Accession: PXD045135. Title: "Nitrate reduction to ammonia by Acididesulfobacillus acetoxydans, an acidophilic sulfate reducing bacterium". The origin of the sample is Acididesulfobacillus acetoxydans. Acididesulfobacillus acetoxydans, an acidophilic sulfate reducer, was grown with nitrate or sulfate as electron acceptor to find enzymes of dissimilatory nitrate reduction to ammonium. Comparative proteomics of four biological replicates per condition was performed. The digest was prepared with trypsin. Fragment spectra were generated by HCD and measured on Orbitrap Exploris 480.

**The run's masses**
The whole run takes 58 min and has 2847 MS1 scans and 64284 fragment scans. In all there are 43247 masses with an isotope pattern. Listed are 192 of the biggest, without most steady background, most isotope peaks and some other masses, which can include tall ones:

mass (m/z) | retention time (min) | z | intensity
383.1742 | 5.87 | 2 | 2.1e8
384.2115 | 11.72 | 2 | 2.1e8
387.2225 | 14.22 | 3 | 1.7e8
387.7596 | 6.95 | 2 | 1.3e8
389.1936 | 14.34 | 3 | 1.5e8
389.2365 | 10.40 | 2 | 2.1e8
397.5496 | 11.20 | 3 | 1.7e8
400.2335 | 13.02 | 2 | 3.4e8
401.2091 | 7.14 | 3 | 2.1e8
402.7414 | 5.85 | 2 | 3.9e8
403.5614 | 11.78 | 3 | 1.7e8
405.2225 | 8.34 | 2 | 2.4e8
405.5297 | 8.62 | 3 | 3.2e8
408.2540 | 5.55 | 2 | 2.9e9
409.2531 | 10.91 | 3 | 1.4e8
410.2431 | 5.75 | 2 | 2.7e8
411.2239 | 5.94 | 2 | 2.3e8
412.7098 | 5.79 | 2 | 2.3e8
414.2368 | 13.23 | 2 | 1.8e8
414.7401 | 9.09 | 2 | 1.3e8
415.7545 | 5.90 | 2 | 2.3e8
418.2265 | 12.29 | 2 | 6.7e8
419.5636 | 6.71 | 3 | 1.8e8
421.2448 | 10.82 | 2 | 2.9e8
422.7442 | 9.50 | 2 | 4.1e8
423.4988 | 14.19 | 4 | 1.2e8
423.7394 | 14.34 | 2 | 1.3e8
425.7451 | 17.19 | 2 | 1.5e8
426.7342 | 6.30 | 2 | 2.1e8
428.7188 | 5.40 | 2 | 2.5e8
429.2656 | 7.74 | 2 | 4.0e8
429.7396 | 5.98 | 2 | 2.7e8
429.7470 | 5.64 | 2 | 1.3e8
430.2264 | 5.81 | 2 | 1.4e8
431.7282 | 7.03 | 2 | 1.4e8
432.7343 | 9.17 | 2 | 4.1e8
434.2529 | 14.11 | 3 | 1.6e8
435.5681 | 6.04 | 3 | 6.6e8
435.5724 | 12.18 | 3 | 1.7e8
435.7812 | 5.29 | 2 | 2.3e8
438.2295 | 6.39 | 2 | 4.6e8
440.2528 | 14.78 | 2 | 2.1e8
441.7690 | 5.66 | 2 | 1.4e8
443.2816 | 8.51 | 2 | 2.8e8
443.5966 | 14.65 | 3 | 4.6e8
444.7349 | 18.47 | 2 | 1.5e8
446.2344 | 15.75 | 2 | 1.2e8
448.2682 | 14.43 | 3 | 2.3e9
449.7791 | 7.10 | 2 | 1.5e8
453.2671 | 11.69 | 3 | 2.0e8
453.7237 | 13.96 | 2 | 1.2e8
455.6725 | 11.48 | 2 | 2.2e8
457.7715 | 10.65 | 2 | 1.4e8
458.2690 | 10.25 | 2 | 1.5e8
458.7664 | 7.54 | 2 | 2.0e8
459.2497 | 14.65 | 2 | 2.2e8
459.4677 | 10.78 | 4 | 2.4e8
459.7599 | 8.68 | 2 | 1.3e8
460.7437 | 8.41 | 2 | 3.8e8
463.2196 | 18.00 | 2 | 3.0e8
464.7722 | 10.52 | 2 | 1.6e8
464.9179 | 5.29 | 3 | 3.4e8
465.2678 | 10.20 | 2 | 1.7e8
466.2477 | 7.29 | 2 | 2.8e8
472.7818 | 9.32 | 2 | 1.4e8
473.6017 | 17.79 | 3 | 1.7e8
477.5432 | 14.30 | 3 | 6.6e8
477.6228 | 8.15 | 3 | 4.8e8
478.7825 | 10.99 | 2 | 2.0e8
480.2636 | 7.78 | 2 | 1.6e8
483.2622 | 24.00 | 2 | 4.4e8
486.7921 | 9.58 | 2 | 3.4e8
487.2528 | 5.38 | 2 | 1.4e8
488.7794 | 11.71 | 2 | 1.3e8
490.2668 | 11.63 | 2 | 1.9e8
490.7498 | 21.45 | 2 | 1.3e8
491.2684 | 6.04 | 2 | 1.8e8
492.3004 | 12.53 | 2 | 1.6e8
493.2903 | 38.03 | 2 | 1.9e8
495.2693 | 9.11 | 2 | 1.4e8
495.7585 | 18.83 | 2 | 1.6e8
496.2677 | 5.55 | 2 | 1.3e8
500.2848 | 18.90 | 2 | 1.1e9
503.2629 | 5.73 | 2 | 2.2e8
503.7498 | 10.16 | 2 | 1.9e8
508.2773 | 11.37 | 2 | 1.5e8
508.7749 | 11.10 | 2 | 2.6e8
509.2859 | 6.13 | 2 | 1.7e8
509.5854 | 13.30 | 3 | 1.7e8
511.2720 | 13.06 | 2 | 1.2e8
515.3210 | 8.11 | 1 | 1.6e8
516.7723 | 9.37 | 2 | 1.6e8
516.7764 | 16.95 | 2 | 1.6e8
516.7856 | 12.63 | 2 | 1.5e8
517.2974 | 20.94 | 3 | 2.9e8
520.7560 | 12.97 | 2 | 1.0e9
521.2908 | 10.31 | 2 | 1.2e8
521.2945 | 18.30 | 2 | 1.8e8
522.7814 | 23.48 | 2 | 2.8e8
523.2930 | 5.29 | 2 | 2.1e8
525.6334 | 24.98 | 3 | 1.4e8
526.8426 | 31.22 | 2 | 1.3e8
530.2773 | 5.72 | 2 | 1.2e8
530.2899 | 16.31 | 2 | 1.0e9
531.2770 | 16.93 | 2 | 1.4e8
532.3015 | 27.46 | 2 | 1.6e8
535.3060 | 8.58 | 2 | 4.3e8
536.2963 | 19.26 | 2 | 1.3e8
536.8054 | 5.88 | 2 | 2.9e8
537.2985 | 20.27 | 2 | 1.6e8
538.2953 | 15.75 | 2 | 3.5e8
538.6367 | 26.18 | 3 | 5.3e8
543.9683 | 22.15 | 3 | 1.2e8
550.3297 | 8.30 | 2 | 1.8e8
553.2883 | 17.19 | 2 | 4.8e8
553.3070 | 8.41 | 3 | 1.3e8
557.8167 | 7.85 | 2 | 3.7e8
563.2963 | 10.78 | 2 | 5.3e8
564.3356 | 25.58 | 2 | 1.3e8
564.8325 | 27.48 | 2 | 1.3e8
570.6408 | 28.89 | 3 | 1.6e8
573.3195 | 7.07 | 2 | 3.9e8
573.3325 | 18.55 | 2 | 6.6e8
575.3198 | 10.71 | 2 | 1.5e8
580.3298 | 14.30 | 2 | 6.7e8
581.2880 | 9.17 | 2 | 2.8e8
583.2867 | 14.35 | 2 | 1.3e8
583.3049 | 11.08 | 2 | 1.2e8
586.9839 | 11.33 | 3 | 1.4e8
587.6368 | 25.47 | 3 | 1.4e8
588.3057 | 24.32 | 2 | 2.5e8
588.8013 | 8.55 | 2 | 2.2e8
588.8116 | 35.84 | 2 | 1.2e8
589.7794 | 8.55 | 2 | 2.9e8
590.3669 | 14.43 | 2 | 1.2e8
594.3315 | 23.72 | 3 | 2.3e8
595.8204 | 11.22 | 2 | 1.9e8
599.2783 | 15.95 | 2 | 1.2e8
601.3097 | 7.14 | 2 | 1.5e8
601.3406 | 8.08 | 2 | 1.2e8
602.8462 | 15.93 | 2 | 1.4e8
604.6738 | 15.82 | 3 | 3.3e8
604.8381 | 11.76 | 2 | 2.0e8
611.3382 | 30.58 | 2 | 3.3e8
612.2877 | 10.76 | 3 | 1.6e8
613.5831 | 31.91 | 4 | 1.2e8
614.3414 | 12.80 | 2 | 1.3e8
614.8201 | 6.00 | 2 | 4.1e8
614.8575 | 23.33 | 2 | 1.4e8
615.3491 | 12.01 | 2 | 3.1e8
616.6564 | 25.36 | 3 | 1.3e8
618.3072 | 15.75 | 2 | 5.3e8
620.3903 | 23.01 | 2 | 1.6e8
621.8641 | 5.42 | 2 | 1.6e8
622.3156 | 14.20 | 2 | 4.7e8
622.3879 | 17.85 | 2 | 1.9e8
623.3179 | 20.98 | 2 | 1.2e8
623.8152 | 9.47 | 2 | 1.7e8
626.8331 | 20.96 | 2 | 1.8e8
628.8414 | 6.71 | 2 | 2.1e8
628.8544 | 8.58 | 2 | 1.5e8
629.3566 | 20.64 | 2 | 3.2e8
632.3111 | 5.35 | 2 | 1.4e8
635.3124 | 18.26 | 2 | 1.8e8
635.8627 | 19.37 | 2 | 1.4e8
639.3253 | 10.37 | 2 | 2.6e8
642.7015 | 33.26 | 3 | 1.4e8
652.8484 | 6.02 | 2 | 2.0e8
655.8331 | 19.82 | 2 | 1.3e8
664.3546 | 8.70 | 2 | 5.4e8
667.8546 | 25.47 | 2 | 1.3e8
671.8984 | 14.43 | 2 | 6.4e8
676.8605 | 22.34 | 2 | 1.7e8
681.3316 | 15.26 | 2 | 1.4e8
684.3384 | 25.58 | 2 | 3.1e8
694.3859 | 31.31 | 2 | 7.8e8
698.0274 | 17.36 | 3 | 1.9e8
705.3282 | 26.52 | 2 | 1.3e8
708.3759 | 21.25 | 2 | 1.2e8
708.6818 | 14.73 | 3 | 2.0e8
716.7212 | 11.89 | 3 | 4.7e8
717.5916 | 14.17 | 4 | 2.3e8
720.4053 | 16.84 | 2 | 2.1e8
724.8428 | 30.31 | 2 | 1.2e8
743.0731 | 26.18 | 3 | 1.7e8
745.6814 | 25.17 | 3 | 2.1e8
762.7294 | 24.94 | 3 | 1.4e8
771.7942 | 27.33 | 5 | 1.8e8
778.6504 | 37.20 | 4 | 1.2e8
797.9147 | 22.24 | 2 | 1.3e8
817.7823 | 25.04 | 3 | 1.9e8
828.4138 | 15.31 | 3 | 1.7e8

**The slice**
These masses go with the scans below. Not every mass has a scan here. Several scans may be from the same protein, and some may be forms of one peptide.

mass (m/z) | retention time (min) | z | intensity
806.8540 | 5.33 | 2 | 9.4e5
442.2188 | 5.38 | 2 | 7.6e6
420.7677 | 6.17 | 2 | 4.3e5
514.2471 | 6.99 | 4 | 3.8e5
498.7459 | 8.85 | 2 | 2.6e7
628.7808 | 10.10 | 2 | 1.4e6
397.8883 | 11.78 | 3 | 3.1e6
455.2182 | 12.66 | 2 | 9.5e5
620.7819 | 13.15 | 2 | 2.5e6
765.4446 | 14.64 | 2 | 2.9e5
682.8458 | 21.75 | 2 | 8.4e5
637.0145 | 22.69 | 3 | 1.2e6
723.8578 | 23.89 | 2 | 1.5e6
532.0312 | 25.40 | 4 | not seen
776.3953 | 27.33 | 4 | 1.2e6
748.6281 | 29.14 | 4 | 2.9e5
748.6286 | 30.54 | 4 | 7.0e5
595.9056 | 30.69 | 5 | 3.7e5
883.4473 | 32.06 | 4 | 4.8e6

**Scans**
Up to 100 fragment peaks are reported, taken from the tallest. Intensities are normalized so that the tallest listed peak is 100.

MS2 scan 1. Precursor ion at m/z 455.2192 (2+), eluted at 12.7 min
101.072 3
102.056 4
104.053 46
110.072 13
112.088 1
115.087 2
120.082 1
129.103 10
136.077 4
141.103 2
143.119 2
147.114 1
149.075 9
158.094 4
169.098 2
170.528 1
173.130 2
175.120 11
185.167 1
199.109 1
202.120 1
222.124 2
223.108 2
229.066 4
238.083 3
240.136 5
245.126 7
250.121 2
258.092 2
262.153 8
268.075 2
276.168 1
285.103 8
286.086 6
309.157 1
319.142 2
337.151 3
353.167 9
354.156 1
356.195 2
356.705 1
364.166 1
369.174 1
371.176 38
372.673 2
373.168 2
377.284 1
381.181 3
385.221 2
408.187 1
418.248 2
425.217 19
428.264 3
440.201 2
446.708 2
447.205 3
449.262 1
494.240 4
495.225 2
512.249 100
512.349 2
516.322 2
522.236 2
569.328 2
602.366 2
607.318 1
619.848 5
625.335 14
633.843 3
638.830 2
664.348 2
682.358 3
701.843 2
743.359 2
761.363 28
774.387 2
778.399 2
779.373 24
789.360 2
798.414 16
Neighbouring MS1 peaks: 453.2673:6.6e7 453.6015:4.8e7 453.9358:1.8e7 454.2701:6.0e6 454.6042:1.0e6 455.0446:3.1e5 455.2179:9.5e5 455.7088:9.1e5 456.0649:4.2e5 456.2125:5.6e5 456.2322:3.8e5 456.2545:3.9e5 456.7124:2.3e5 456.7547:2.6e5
Peak assignments: no assignments
Top hit: unidentified

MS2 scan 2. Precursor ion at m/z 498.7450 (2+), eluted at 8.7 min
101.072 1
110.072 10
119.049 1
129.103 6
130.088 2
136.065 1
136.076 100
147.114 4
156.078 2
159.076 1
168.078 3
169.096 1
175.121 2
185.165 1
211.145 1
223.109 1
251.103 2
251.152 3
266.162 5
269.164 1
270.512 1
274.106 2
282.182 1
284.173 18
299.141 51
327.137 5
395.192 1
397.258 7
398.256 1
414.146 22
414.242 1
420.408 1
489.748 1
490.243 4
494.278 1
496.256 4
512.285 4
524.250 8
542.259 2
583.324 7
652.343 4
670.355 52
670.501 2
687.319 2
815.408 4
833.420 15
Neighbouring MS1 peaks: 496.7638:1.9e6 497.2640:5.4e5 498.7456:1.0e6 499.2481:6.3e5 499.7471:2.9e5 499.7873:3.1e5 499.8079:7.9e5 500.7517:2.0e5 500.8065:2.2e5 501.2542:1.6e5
Peak assignments: 147.114 y1 +K, 284.173 y2 +H, 397.258 y3 +I, 512.285 y4 +D, 583.324 y5 +A, 670.355 y6 +S, 833.420 y7 +Y, 327.137 b2 +YY, 129.103 y1-H2O, 130.088 y1-NH3, 266.162 y2-H2O, 494.278 y4-H2O, 652.343 y6-H2O, 815.408 y7-H2O, 299.141 a2, 159.076 int. SA, 223.109 int. YS-CO, 251.103 int. YS, 251.152 int. IH, 274.106 int. SAD, 110.072 immonium H, 136.076 immonium Y
Top hit: YYSADIHK - 0.99
Protein: Polyamine aminopropyltransferase (speE, A0A8S0W6K7)

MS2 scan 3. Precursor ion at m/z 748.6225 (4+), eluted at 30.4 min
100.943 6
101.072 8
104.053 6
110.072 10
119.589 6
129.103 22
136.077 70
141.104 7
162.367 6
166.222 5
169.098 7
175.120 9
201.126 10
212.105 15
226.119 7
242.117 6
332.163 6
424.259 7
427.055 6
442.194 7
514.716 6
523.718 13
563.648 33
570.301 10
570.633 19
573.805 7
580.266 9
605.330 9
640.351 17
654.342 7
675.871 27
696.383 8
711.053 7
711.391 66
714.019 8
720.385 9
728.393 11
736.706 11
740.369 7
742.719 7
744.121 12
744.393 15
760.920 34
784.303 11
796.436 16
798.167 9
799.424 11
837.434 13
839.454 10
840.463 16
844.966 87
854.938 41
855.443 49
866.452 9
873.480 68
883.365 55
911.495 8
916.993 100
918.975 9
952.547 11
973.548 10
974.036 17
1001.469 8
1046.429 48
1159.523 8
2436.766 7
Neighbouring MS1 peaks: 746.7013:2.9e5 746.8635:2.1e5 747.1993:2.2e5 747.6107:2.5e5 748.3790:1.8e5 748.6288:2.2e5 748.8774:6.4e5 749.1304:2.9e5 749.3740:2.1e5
Peak assignments: 175.120 y1 +R, 640.351 y12++, 675.871 y13++ +A, 711.391 y14++ +A, 760.920 y15++ +V, 796.436 y16++ +A, 844.966 y17++ +P, 563.648 y17+++, 873.480 y18++ +G, 916.993 y19++ +S, 973.548 y20++ +L, 784.303 b7, 883.365 b8 +V, 442.194 b8++, 1046.429 b9 +Y, 523.718 b9++, 1159.523 b10 +L, 580.266 b10++, 720.385 y6-H2O, 514.716 b9-H2O++, 744.121 p-H2O++++, 141.104 int. PA-CO, 169.098 int. PA, 201.126 int. LS, 226.119 int. GPA, 242.117 int. SGP, 104.053 immonium M, 110.072 immonium H, 136.077 immonium Y
Top hit: M[Oxidation]GHPESEVYLSGPAVAAASAVRGEISHPR - 0.90
Protein: 3-isopropylmalate dehydratase large subunit (leuC, A0A8S0XXE3)

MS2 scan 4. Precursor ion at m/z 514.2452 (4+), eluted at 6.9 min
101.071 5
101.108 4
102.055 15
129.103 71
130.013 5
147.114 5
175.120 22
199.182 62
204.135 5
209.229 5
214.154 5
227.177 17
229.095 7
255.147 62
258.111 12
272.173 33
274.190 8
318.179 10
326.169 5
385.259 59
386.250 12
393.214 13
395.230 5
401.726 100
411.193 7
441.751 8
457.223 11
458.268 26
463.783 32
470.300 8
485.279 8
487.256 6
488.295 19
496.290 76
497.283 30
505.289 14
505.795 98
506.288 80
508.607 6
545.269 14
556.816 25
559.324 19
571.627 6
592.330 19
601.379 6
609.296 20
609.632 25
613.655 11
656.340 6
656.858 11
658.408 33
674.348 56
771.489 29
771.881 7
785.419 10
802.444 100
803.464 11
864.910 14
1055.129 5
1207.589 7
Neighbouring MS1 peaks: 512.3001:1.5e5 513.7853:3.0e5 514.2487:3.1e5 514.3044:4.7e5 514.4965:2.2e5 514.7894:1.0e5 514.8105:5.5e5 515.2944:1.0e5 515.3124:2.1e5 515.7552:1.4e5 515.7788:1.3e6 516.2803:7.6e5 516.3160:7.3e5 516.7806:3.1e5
Peak assignments: 175.120 y1 +R, 274.190 y2 +V, 463.783 y8++, 556.816 y10++ +GE, 592.330 y11++ +A, 395.230 y11+++, 656.858 y12++ +E, 771.881 y14++ +DD, 864.910 y16++ +GE, 609.296 y17+++ +P, 457.223 y17++++, 229.095 b3 +GGN, 101.108 immonium K, 102.055 immonium E, 609.632 y17+++ iso1
Top hit: GGNPGEDDEAGEPRKAAEVR - 0.90
Protein: Imidazoleglycerol-phosphate dehydratase (hisB, A0A8S0W4G6)

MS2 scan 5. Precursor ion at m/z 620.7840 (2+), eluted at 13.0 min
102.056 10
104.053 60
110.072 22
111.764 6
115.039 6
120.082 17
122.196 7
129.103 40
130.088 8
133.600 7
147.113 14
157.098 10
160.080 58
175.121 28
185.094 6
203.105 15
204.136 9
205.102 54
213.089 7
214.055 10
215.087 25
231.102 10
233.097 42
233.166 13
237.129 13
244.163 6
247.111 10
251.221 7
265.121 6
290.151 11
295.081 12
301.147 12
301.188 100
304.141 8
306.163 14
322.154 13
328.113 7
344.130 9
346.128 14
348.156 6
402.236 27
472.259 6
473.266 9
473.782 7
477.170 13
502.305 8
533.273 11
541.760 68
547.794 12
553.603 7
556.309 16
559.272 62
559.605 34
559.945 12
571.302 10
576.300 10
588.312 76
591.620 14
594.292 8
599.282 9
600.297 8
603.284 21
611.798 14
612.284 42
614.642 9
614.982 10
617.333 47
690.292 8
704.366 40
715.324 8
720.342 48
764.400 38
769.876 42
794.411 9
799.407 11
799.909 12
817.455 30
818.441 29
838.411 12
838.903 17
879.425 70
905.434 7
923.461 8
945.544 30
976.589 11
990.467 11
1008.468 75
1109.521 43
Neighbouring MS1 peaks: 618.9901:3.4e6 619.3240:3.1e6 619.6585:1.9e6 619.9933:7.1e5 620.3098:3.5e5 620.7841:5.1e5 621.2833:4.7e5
Peak assignments: 147.113 y1 +K, 204.136 y2 +G, 301.188 y3 +P, 402.236 y4 +T, 617.333 y6 +SQ, 764.400 y7 +F, 879.425 y8 +D, 1008.468 y9 +E, 1109.521 y10 +T, 233.097 b2 +MT, 477.170 b4 +ED, 129.103 y1-H2O, 130.088 y1-NH3, 600.297 y6-NH3, 990.467 y9-H2O, 215.087 b2-H2O, 344.130 b3-H2O, 205.102 a2, 328.113 int. TED-H2O, 346.128 int. TED, 102.056 immonium E, 104.053 immonium M, 120.082 immonium F
Top hit: MTEDFSQTPGK - 0.99
Protein: Imidazoleglycerol-phosphate dehydratase (hisB, A0A8S0W4G6)

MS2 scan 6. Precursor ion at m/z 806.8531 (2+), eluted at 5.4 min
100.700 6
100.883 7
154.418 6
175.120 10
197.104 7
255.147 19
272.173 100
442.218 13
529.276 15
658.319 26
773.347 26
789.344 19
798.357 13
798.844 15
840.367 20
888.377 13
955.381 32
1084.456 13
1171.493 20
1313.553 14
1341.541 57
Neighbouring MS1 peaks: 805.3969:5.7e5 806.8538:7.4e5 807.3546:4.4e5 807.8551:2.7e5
Peak assignments: 175.120 y1 +R, 272.173 y2 +P, 529.276 y5 +AGE, 658.319 y6 +E, 773.347 y7 +D, 888.377 y8 +D, 1171.493 y11 +PGE, 442.218 b5, 840.367 b9, 1341.541 b14, 255.147 y2-NH3, 197.104 b2-NH3
Top hit: GRGGNPGEDDEAGEPR - 0.90
Protein: Imidazoleglycerol-phosphate dehydratase (hisB, A0A8S0W4G6)

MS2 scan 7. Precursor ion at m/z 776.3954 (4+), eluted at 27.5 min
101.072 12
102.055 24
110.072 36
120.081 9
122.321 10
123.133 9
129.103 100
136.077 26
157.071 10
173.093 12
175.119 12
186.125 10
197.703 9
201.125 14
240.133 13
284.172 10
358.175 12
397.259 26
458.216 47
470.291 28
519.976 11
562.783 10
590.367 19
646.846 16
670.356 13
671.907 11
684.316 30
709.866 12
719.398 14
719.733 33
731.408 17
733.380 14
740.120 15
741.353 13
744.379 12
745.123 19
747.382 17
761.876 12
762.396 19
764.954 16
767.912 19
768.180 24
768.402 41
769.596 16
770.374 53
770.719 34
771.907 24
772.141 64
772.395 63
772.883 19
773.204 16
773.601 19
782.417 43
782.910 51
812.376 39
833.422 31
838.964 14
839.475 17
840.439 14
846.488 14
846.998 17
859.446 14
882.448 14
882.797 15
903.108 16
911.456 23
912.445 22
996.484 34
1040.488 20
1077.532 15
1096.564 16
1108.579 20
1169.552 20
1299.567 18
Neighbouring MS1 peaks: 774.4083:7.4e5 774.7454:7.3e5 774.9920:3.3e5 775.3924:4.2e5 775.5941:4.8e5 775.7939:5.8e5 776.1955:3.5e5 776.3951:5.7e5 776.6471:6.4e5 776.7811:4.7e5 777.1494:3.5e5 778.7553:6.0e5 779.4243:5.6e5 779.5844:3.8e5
Against scan 2, the neutral mass is about 2106.08 Da heavier. Shared peaks include scan 2's y2, y3, y6 and y7.
Peak assignments: 284.172 y2 +HK, 397.259 y3 +I, 670.356 y6 +SAD, 833.422 y7 +Y, 996.484 y8 +Y, 562.783 y9++ +K, 782.417 y14++, 838.964 y15++ +I, 1096.564 y19++, 882.448 y23+++, 458.216 b3 +RWD, 684.316 b5 +PE, 812.376 b6 +Q, 911.456 b7 +V, 1040.488 b8 +E, 1169.552 b9 +E, 770.374 b12++ +EKI, 129.103 y1-H2O, 761.876 b12-NH3++, 771.907 p-H2O++++, 772.141 p-NH3++++, 101.072 immonium Q, 102.055 immonium E, 110.072 immonium H, 136.077 immonium Y, 772.395 p-NH3++++ iso1
Top hit: RWDPEQVEEEKIPALGTKYYSADIHK - 0.99
Protein: Polyamine aminopropyltransferase (speE, A0A8S0W6K7)

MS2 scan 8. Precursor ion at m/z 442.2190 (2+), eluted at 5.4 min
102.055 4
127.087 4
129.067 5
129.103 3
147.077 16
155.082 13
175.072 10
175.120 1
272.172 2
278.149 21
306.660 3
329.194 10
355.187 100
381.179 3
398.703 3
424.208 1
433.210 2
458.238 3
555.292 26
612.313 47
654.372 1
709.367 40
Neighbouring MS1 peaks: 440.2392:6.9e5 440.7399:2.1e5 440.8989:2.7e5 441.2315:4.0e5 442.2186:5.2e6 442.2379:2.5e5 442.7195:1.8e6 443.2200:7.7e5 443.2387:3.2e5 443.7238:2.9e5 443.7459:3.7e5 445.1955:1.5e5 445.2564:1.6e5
Peak assignments: 175.120 y1 +R, 272.172 y2 +P, 329.194 y3 +G, 458.238 y4 +E, 555.292 y5 +P, 278.149 y5++, 612.313 y6 +G, 306.660 y6++, 709.367 y7 +P, 355.187 y7++, 398.703 y8++ +S, 175.072 b2 +SS, 147.077 a2, 433.210 p-H2O++, 127.087 int. PG-CO, 155.082 int. PG, 381.179 int. PGPE, 102.055 immonium E
Top hit: SSPGPEGPR - 0.99
Protein: Uncharacterized protein (DEACI_1894, A0A8S0X505)

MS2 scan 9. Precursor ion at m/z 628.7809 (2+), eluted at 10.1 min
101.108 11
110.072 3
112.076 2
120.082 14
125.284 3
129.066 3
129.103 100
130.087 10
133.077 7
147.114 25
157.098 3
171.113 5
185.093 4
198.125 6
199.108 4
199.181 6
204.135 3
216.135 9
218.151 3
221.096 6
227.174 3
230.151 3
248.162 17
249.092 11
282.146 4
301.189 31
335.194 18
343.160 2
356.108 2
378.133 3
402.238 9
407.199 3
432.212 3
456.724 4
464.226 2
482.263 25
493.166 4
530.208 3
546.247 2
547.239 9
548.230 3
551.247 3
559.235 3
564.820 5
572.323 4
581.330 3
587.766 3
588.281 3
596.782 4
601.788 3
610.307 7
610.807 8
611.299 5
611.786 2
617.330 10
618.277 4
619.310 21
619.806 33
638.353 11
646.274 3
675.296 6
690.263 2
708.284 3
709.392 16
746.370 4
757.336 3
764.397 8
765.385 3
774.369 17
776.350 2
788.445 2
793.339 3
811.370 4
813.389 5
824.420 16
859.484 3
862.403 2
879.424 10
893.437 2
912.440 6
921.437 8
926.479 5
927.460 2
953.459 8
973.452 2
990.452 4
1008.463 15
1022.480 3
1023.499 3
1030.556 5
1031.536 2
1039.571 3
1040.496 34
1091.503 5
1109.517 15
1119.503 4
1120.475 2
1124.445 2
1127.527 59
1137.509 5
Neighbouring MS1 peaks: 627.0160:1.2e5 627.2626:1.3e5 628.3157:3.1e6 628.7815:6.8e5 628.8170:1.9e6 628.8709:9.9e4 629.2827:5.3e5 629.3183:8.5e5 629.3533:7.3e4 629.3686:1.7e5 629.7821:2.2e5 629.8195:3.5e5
Relative to scan 5, the neutral mass is about 15.99 Da heavier. Recurring here: scan 5's y2, y3, y4, y6, y7, y8, y9 and y10. Shifted by that mass: scan 5's b2 to 249.092, b4 to 493.166.
Peak assignments: 147.114 y1 +K, 204.135 y2 +G, 301.189 y3 +P, 402.238 y4 +T, 617.330 y6 +SQ, 764.397 y7 +F, 879.424 y8 +D, 1008.463 y9 +E, 1109.517 y10 +T, 249.092 b2 +M[Oxidation]T, 378.133 b3 +E, 493.166 b4 +D, 129.103 y1-H2O, 130.087 y1-NH3, 862.403 y8-NH3, 990.452 y9-H2O, 1091.503 y10-H2O, 185.093 b2-CH4SO, 221.096 a2, 596.782 p-CH4SO++, 101.108 immonium K, 120.082 immonium F
Top hit: M[Oxidation]TEDFSQTPGK - 0.99
Protein: Imidazoleglycerol-phosphate dehydratase (hisB, A0A8S0W4G6)
Another precursor seems to contribute: KSSEDAGVFSTK (2+), giving 216.135 b2, 248.162 y2, 335.194 y3, 432.212 b4, 482.263 y4, 547.239 b5, 581.330 y5, 618.277 b6, 638.353 y6, 675.296 b7, 709.392 y7, 774.369 b8, 824.420 y8, 921.437 b9, 953.459 y9, 1040.496 y10, 1127.527 y11

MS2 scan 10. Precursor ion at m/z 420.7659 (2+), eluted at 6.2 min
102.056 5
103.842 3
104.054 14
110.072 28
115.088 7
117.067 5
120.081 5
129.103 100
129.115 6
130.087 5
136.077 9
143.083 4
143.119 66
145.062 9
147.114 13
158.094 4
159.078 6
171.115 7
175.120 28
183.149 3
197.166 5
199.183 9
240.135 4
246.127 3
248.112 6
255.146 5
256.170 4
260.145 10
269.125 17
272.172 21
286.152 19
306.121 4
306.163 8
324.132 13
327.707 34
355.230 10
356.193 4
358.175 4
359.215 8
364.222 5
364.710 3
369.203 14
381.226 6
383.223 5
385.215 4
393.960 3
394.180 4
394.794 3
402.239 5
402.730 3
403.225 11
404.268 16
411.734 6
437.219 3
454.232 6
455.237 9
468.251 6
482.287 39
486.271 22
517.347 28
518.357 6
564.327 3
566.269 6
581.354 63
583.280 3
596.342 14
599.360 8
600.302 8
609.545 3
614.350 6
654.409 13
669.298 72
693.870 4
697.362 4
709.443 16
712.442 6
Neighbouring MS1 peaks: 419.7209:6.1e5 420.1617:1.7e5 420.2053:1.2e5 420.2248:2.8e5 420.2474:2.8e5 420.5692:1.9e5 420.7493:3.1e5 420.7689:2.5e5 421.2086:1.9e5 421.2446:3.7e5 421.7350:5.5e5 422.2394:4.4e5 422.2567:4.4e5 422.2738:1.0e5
Peak assignments: no assignments
Top hit: unknown

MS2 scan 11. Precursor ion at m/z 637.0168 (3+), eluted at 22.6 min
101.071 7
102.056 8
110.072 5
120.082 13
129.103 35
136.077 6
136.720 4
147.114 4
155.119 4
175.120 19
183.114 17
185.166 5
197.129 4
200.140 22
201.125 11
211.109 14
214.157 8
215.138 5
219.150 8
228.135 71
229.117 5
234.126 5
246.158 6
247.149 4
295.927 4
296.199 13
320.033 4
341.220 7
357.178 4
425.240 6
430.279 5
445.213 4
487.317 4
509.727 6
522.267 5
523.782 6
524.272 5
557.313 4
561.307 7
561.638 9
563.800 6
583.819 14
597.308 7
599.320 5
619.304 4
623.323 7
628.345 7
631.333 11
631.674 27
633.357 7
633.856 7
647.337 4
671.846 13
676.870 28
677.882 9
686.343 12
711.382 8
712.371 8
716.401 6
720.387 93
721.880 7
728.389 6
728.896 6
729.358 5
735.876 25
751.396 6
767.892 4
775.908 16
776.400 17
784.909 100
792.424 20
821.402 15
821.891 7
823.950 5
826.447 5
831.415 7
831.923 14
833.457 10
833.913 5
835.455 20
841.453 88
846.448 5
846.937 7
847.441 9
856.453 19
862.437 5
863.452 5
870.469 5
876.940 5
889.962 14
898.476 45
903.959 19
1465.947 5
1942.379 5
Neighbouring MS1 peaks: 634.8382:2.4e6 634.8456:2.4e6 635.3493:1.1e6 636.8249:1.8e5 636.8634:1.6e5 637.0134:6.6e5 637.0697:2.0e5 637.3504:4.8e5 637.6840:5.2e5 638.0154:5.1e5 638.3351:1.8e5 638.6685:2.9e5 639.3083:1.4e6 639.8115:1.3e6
Peak assignments: 175.120 y1 +R, 751.396 y6, 583.819 y10++, 633.357 y11++ +V, 676.870 y12++ +S, 720.387 y13++ +S, 784.909 y14++ +E, 841.453 y15++ +I, 561.307 y15+++, 898.476 y16++ +N, 599.320 y16+++, 228.135 b2 +LN, 341.220 b3 +I, 821.402 y7-NH3, 711.382 y13-H2O++, 775.908 y14-H2O++, 776.400 y14-NH3++, 889.962 y16-NH3++, 211.109 b2-NH3, 200.140 a2, 631.333 p-NH3+++, 183.114 int. VT-H2O, 201.125 int. VT, 357.178 int. NIE, 102.056 immonium E, 120.082 immonium F, 561.638 y15+++ iso1, 633.856 y11++ iso1
Top hit: LNIESSVTKVSSGEFRR - 0.99
Protein: Imidazoleglycerol-phosphate dehydratase (hisB, A0A8S0W4G6)

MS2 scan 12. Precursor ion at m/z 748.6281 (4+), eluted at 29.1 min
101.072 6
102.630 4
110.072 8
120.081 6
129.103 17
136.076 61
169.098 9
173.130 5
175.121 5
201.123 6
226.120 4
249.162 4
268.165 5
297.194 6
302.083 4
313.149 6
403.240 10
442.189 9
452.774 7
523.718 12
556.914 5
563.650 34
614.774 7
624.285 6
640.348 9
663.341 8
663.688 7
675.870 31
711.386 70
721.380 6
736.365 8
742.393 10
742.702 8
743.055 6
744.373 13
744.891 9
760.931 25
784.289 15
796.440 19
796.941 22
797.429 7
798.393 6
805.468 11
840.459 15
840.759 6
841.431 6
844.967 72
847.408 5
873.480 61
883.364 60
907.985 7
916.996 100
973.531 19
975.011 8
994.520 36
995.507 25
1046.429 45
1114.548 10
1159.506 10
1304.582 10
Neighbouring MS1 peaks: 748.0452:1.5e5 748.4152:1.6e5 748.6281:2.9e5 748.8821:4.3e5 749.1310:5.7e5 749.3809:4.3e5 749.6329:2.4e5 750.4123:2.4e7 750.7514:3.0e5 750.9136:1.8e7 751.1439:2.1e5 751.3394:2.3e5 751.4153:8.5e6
Same precursor as scan 3. Recurring here: scan 3's y14++, y15++, y16++, y17++, y17+++, y18++, y19++ and y20++.
Peak assignments: 175.121 y1 +R, 640.348 y12++, 675.870 y13++ +A, 711.386 y14++ +A, 760.931 y15++ +V, 796.440 y16++ +A, 844.967 y17++ +P, 563.650 y17+++, 873.480 y18++ +G, 916.996 y19++ +S, 973.531 y20++ +L, 784.289 b7, 883.364 b8 +V, 442.189 b8++, 1046.429 b9 +Y, 523.718 b9++, 1159.506 b10 +L, 907.985 y19-H2O++, 614.774 b11-H2O++, 744.373 p-NH3++++, 169.098 int. PA, 173.130 int. LS-CO, 201.123 int. LS, 226.120 int. GPA, 268.165 int. PAV, 110.072 immonium H, 136.076 immonium Y, 796.941 y16++ iso1
Top hit: M[Oxidation]GHPESEVYLSGPAVAAASAVRGEISHPR - 0.90
Protein: 3-isopropylmalate dehydratase large subunit (leuC, A0A8S0XXE3)

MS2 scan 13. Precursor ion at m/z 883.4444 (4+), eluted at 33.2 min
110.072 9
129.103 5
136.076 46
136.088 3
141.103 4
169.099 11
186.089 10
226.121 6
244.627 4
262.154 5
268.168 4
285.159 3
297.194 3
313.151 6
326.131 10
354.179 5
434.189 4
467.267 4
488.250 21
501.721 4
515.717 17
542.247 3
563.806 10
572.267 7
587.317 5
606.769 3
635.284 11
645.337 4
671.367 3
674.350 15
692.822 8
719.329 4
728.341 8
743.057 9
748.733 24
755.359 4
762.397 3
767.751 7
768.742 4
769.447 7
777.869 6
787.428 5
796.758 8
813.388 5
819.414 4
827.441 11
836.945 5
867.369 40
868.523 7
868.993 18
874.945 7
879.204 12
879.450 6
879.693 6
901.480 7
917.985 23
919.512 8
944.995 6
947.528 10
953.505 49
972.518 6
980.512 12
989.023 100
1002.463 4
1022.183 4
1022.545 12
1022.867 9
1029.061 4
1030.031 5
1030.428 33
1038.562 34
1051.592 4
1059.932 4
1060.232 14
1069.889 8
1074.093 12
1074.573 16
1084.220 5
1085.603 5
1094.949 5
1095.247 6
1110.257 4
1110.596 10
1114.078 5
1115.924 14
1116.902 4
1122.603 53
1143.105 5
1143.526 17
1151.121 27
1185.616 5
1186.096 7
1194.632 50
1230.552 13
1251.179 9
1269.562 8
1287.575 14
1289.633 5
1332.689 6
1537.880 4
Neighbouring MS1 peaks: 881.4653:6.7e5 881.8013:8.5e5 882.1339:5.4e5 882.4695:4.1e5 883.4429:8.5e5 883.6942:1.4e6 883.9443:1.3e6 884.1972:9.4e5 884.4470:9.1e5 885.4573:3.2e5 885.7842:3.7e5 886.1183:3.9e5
Peak assignments: 827.441 y8, 917.985 y18++, 953.505 y19++ +A, 989.023 y20++ +A, 1038.562 y21++ +V, 1074.093 y22++ +A, 1122.603 y23++ +P, 748.733 y23+++, 1151.121 y24++ +G, 767.751 y24+++, 1194.632 y25++ +S, 796.758 y25+++, 1251.179 y26++ +L, 1332.689 y27++ +Y, 326.131 b3 +MGH, 867.369 b8, 434.189 b8++, 1030.428 b9 +Y, 515.717 b9++, 1143.526 b10 +L, 572.267 b10++, 1230.552 b11 +S, 1287.575 b12 +G, 692.822 b13++ +P, 728.341 b14++ +A, 777.869 b15++ +V, 813.388 b16++ +A, 944.995 y19-NH3++, 980.512 y20-NH3++, 1030.031 y21-NH3++, 1114.078 y23-NH3++, 1185.616 y25-H2O++, 1186.096 y25-NH3++, 606.769 b11-H2O++, 1269.562 b12-H2O, 635.284 b12-H2O++, 719.329 b14-H2O++, 879.204 p-NH3++++, 141.103 int. PA-CO, 169.099 int. PA, 226.121 int. GPA, 268.168 int. PAV, 313.151 int. SGPA, 542.247 int. PESEV, 110.072 immonium H, 136.076 immonium Y, 879.450 p-NH3++++ iso1, 879.693 p-NH3++++ iso2
Top hit: MGHPESEVYLSGPAVAAASAVRGEISHPREVVGNG - 0.90
Protein: 3-isopropylmalate dehydratase large subunit (leuC, A0A8S0XXE3)
Another precursor seems to contribute: ANPALLDRVM[Oxidation]VDYYGTPTPVKQLANLSVPESR (4+), giving 186.089 b2, 262.154 y2, 354.179 b4, 467.267 b5, 488.250 y4, 587.317 y5, 674.350 y6, 901.480 y8, 972.518 y9, 1085.603 y10, 1537.880 y14

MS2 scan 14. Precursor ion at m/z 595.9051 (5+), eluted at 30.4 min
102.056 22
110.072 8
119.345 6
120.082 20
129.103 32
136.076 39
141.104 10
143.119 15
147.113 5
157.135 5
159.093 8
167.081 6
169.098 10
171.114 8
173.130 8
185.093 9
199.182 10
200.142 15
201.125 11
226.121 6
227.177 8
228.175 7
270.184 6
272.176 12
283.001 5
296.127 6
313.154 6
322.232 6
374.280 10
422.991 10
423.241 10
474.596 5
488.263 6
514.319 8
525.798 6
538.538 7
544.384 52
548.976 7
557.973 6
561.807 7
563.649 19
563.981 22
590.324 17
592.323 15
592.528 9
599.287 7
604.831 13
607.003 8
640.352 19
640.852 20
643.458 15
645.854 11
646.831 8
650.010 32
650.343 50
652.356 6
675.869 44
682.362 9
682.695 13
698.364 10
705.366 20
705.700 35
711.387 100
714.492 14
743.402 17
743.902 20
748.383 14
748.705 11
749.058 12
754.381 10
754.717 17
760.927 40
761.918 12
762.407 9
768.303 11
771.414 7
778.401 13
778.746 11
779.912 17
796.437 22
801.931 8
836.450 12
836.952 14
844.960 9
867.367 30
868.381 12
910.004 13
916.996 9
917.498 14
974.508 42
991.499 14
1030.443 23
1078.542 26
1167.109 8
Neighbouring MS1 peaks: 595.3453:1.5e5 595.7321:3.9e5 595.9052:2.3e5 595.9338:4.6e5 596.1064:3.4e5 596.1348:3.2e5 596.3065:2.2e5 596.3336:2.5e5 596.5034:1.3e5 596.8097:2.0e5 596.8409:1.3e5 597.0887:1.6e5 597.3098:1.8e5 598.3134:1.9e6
Compared with scan 3, the neutral mass is about 15.97 Da lighter. The peaks in common include scan 3's y12++, y13++, y14++, y15++, y16++, y17++, y17+++ and y19++. Shifted by that mass: that scan's b9 to 1030.443.
Peak assignments: 272.176 y2 +PR, 525.798 y9++, 604.831 y11++ +SA, 640.352 y12++ +A, 675.869 y13++ +A, 711.387 y14++ +A, 474.596 y14+++, 760.927 y15++ +V, 796.437 y16++ +A, 844.960 y17++ +P, 563.649 y17+++, 916.996 y19++ +SG, 768.303 b7, 867.367 b8 +V, 1030.443 b9 +Y, 592.323 y5-NH3, 778.401 y7-NH3, 836.450 y17-NH3++, 226.121 int. GPA, 313.154 int. SGPA, 102.056 immonium E, 110.072 immonium H, 136.076 immonium Y, 563.981 y17+++ iso1, 640.852 y12++ iso1, 836.952 y17-NH3++ iso1, 917.498 y19++ iso1
Top hit: MGHPESEVYLSGPAVAAASAVRGEISHPR - 0.90
Protein: 3-isopropylmalate dehydratase large subunit (leuC, A0A8S0XXE3)

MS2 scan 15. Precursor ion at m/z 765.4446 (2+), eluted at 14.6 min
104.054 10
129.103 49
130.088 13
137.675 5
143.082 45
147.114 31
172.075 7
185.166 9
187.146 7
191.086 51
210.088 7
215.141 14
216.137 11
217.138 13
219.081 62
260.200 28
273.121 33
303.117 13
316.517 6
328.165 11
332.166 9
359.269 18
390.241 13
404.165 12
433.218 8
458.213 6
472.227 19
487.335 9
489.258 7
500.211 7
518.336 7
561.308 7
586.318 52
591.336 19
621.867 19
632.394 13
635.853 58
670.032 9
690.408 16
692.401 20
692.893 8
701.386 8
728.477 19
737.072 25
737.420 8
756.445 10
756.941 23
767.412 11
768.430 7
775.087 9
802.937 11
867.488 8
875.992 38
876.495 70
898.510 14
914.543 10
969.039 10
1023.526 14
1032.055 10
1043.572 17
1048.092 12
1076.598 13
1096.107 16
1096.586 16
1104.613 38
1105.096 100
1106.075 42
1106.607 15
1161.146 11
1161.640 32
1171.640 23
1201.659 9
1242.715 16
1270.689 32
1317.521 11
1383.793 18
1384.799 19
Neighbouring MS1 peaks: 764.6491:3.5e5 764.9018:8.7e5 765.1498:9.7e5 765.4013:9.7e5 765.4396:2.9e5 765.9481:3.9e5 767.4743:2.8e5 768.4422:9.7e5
Peak assignments: 147.114 y1 +K, 260.200 y2 +L, 359.269 y3 +V, 487.335 y4 +Q, 898.510 y8, 1201.659 y10 +FR, 216.137 b2 +SK, 632.394 b5 +LFR, 914.543 b8 +PAN, 1043.572 b9 +E, 1171.640 b10 +Q, 586.318 b10++, 1270.689 b11 +V, 635.853 b11++, 1383.793 b12 +L, 692.401 b12++, 129.103 y1-H2O, 130.088 y1-NH3, 1242.715 a11, 756.445 p-H2O++, 756.941 p-NH3++, 1384.799 b12 iso1
Top hit: SKLFRPANEQVLK - 0.95
Protein: Large ribosomal subunit protein bL20 (rplT, A0A8S0W1U9)

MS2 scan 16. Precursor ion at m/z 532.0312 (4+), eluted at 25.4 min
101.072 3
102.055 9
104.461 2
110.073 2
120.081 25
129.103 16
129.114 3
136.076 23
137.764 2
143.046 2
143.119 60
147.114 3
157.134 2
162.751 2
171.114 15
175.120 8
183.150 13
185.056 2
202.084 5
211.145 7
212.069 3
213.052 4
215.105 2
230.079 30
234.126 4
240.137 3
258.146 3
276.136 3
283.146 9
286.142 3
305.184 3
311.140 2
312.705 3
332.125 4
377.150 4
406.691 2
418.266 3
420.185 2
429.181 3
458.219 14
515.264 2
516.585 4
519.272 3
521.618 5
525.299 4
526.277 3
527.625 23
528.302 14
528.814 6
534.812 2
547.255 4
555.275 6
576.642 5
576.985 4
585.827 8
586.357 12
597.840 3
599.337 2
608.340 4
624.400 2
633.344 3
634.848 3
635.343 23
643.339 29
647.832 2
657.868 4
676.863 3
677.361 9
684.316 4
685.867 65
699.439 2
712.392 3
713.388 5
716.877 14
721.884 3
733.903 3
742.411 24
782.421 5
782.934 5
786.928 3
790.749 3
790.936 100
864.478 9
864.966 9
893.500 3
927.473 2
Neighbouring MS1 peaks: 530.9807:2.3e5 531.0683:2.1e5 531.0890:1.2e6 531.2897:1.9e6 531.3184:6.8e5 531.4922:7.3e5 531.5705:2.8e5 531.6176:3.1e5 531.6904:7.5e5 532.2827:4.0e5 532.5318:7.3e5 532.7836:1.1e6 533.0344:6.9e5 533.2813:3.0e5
Peak assignments: 147.114 y1 +K, 305.184 y3 +GT, 418.266 y4 +L, 586.357 y6 +PA, 699.439 y7 +I, 458.219 b3 +RWD, 555.275 b4 +P, 684.316 b5 +E, 406.691 b6++ +Q, 129.103 y1-H2O, 534.812 y10-NH3++, 712.392 y13-H2O++, 129.114 a1, 101.072 immonium Q, 102.055 immonium E
Top hit: RWDPEQVEEEKIPALGTK - 0.90
Protein: Polyamine aminopropyltransferase (speE, A0A8S0W6K7)

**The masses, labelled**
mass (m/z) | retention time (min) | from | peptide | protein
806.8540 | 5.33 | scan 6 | GRGGNPGEDDEAGEPR | hisB
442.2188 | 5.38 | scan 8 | SSPGPEGPR | Uncharacterized protein (A0A8S0X505)
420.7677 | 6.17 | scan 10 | no label | -
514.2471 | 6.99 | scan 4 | GGNPGEDDEAGEPRKAAEVR | hisB
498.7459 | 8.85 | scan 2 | YYSADIHK | speE
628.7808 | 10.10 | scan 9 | M[Oxidation]TEDFSQTPGK | hisB
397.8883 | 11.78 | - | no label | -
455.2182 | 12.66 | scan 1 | no label | -
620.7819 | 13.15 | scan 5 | MTEDFSQTPGK | hisB
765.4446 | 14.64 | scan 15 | SKLFRPANEQVLK | rplT
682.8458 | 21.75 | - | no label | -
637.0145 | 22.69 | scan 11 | LNIESSVTKVSSGEFRR | hisB
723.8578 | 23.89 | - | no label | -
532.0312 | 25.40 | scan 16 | RWDPEQVEEEKIPALGTK | speE
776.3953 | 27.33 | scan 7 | RWDPEQVEEEKIPALGTKYYSADIHK | speE
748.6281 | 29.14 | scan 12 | M[Oxidation]GHPESEVYLSGPAVAAASAVRGEISHPR | leuC
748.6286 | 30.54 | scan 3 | M[Oxidation]GHPESEVYLSGPAVAAASAVRGEISHPR | leuC
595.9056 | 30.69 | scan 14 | MGHPESEVYLSGPAVAAASAVRGEISHPR | leuC
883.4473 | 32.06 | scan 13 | MGHPESEVYLSGPAVAAASAVRGEISHPREVVGNG | leuC

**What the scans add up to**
- Scans 2, 7 and 16: 3 peptides of Polyamine aminopropyltransferase (speE, A0A8S0W6K7). These scans cover residues 237-262 of its 276 residues.
- Scans 3, 12, 13 and 14: 2 peptides of 3-isopropylmalate dehydratase large subunit (leuC, A0A8S0XXE3). These scans cover residues 390-424 of its 424 residues.
- Scans 4, 5, 6, 9 and 11: 4 peptides of Imidazoleglycerol-phosphate dehydratase (hisB, A0A8S0W4G6). These scans cover residues 18-28, 59-75 and 105-126 of its 318 residues.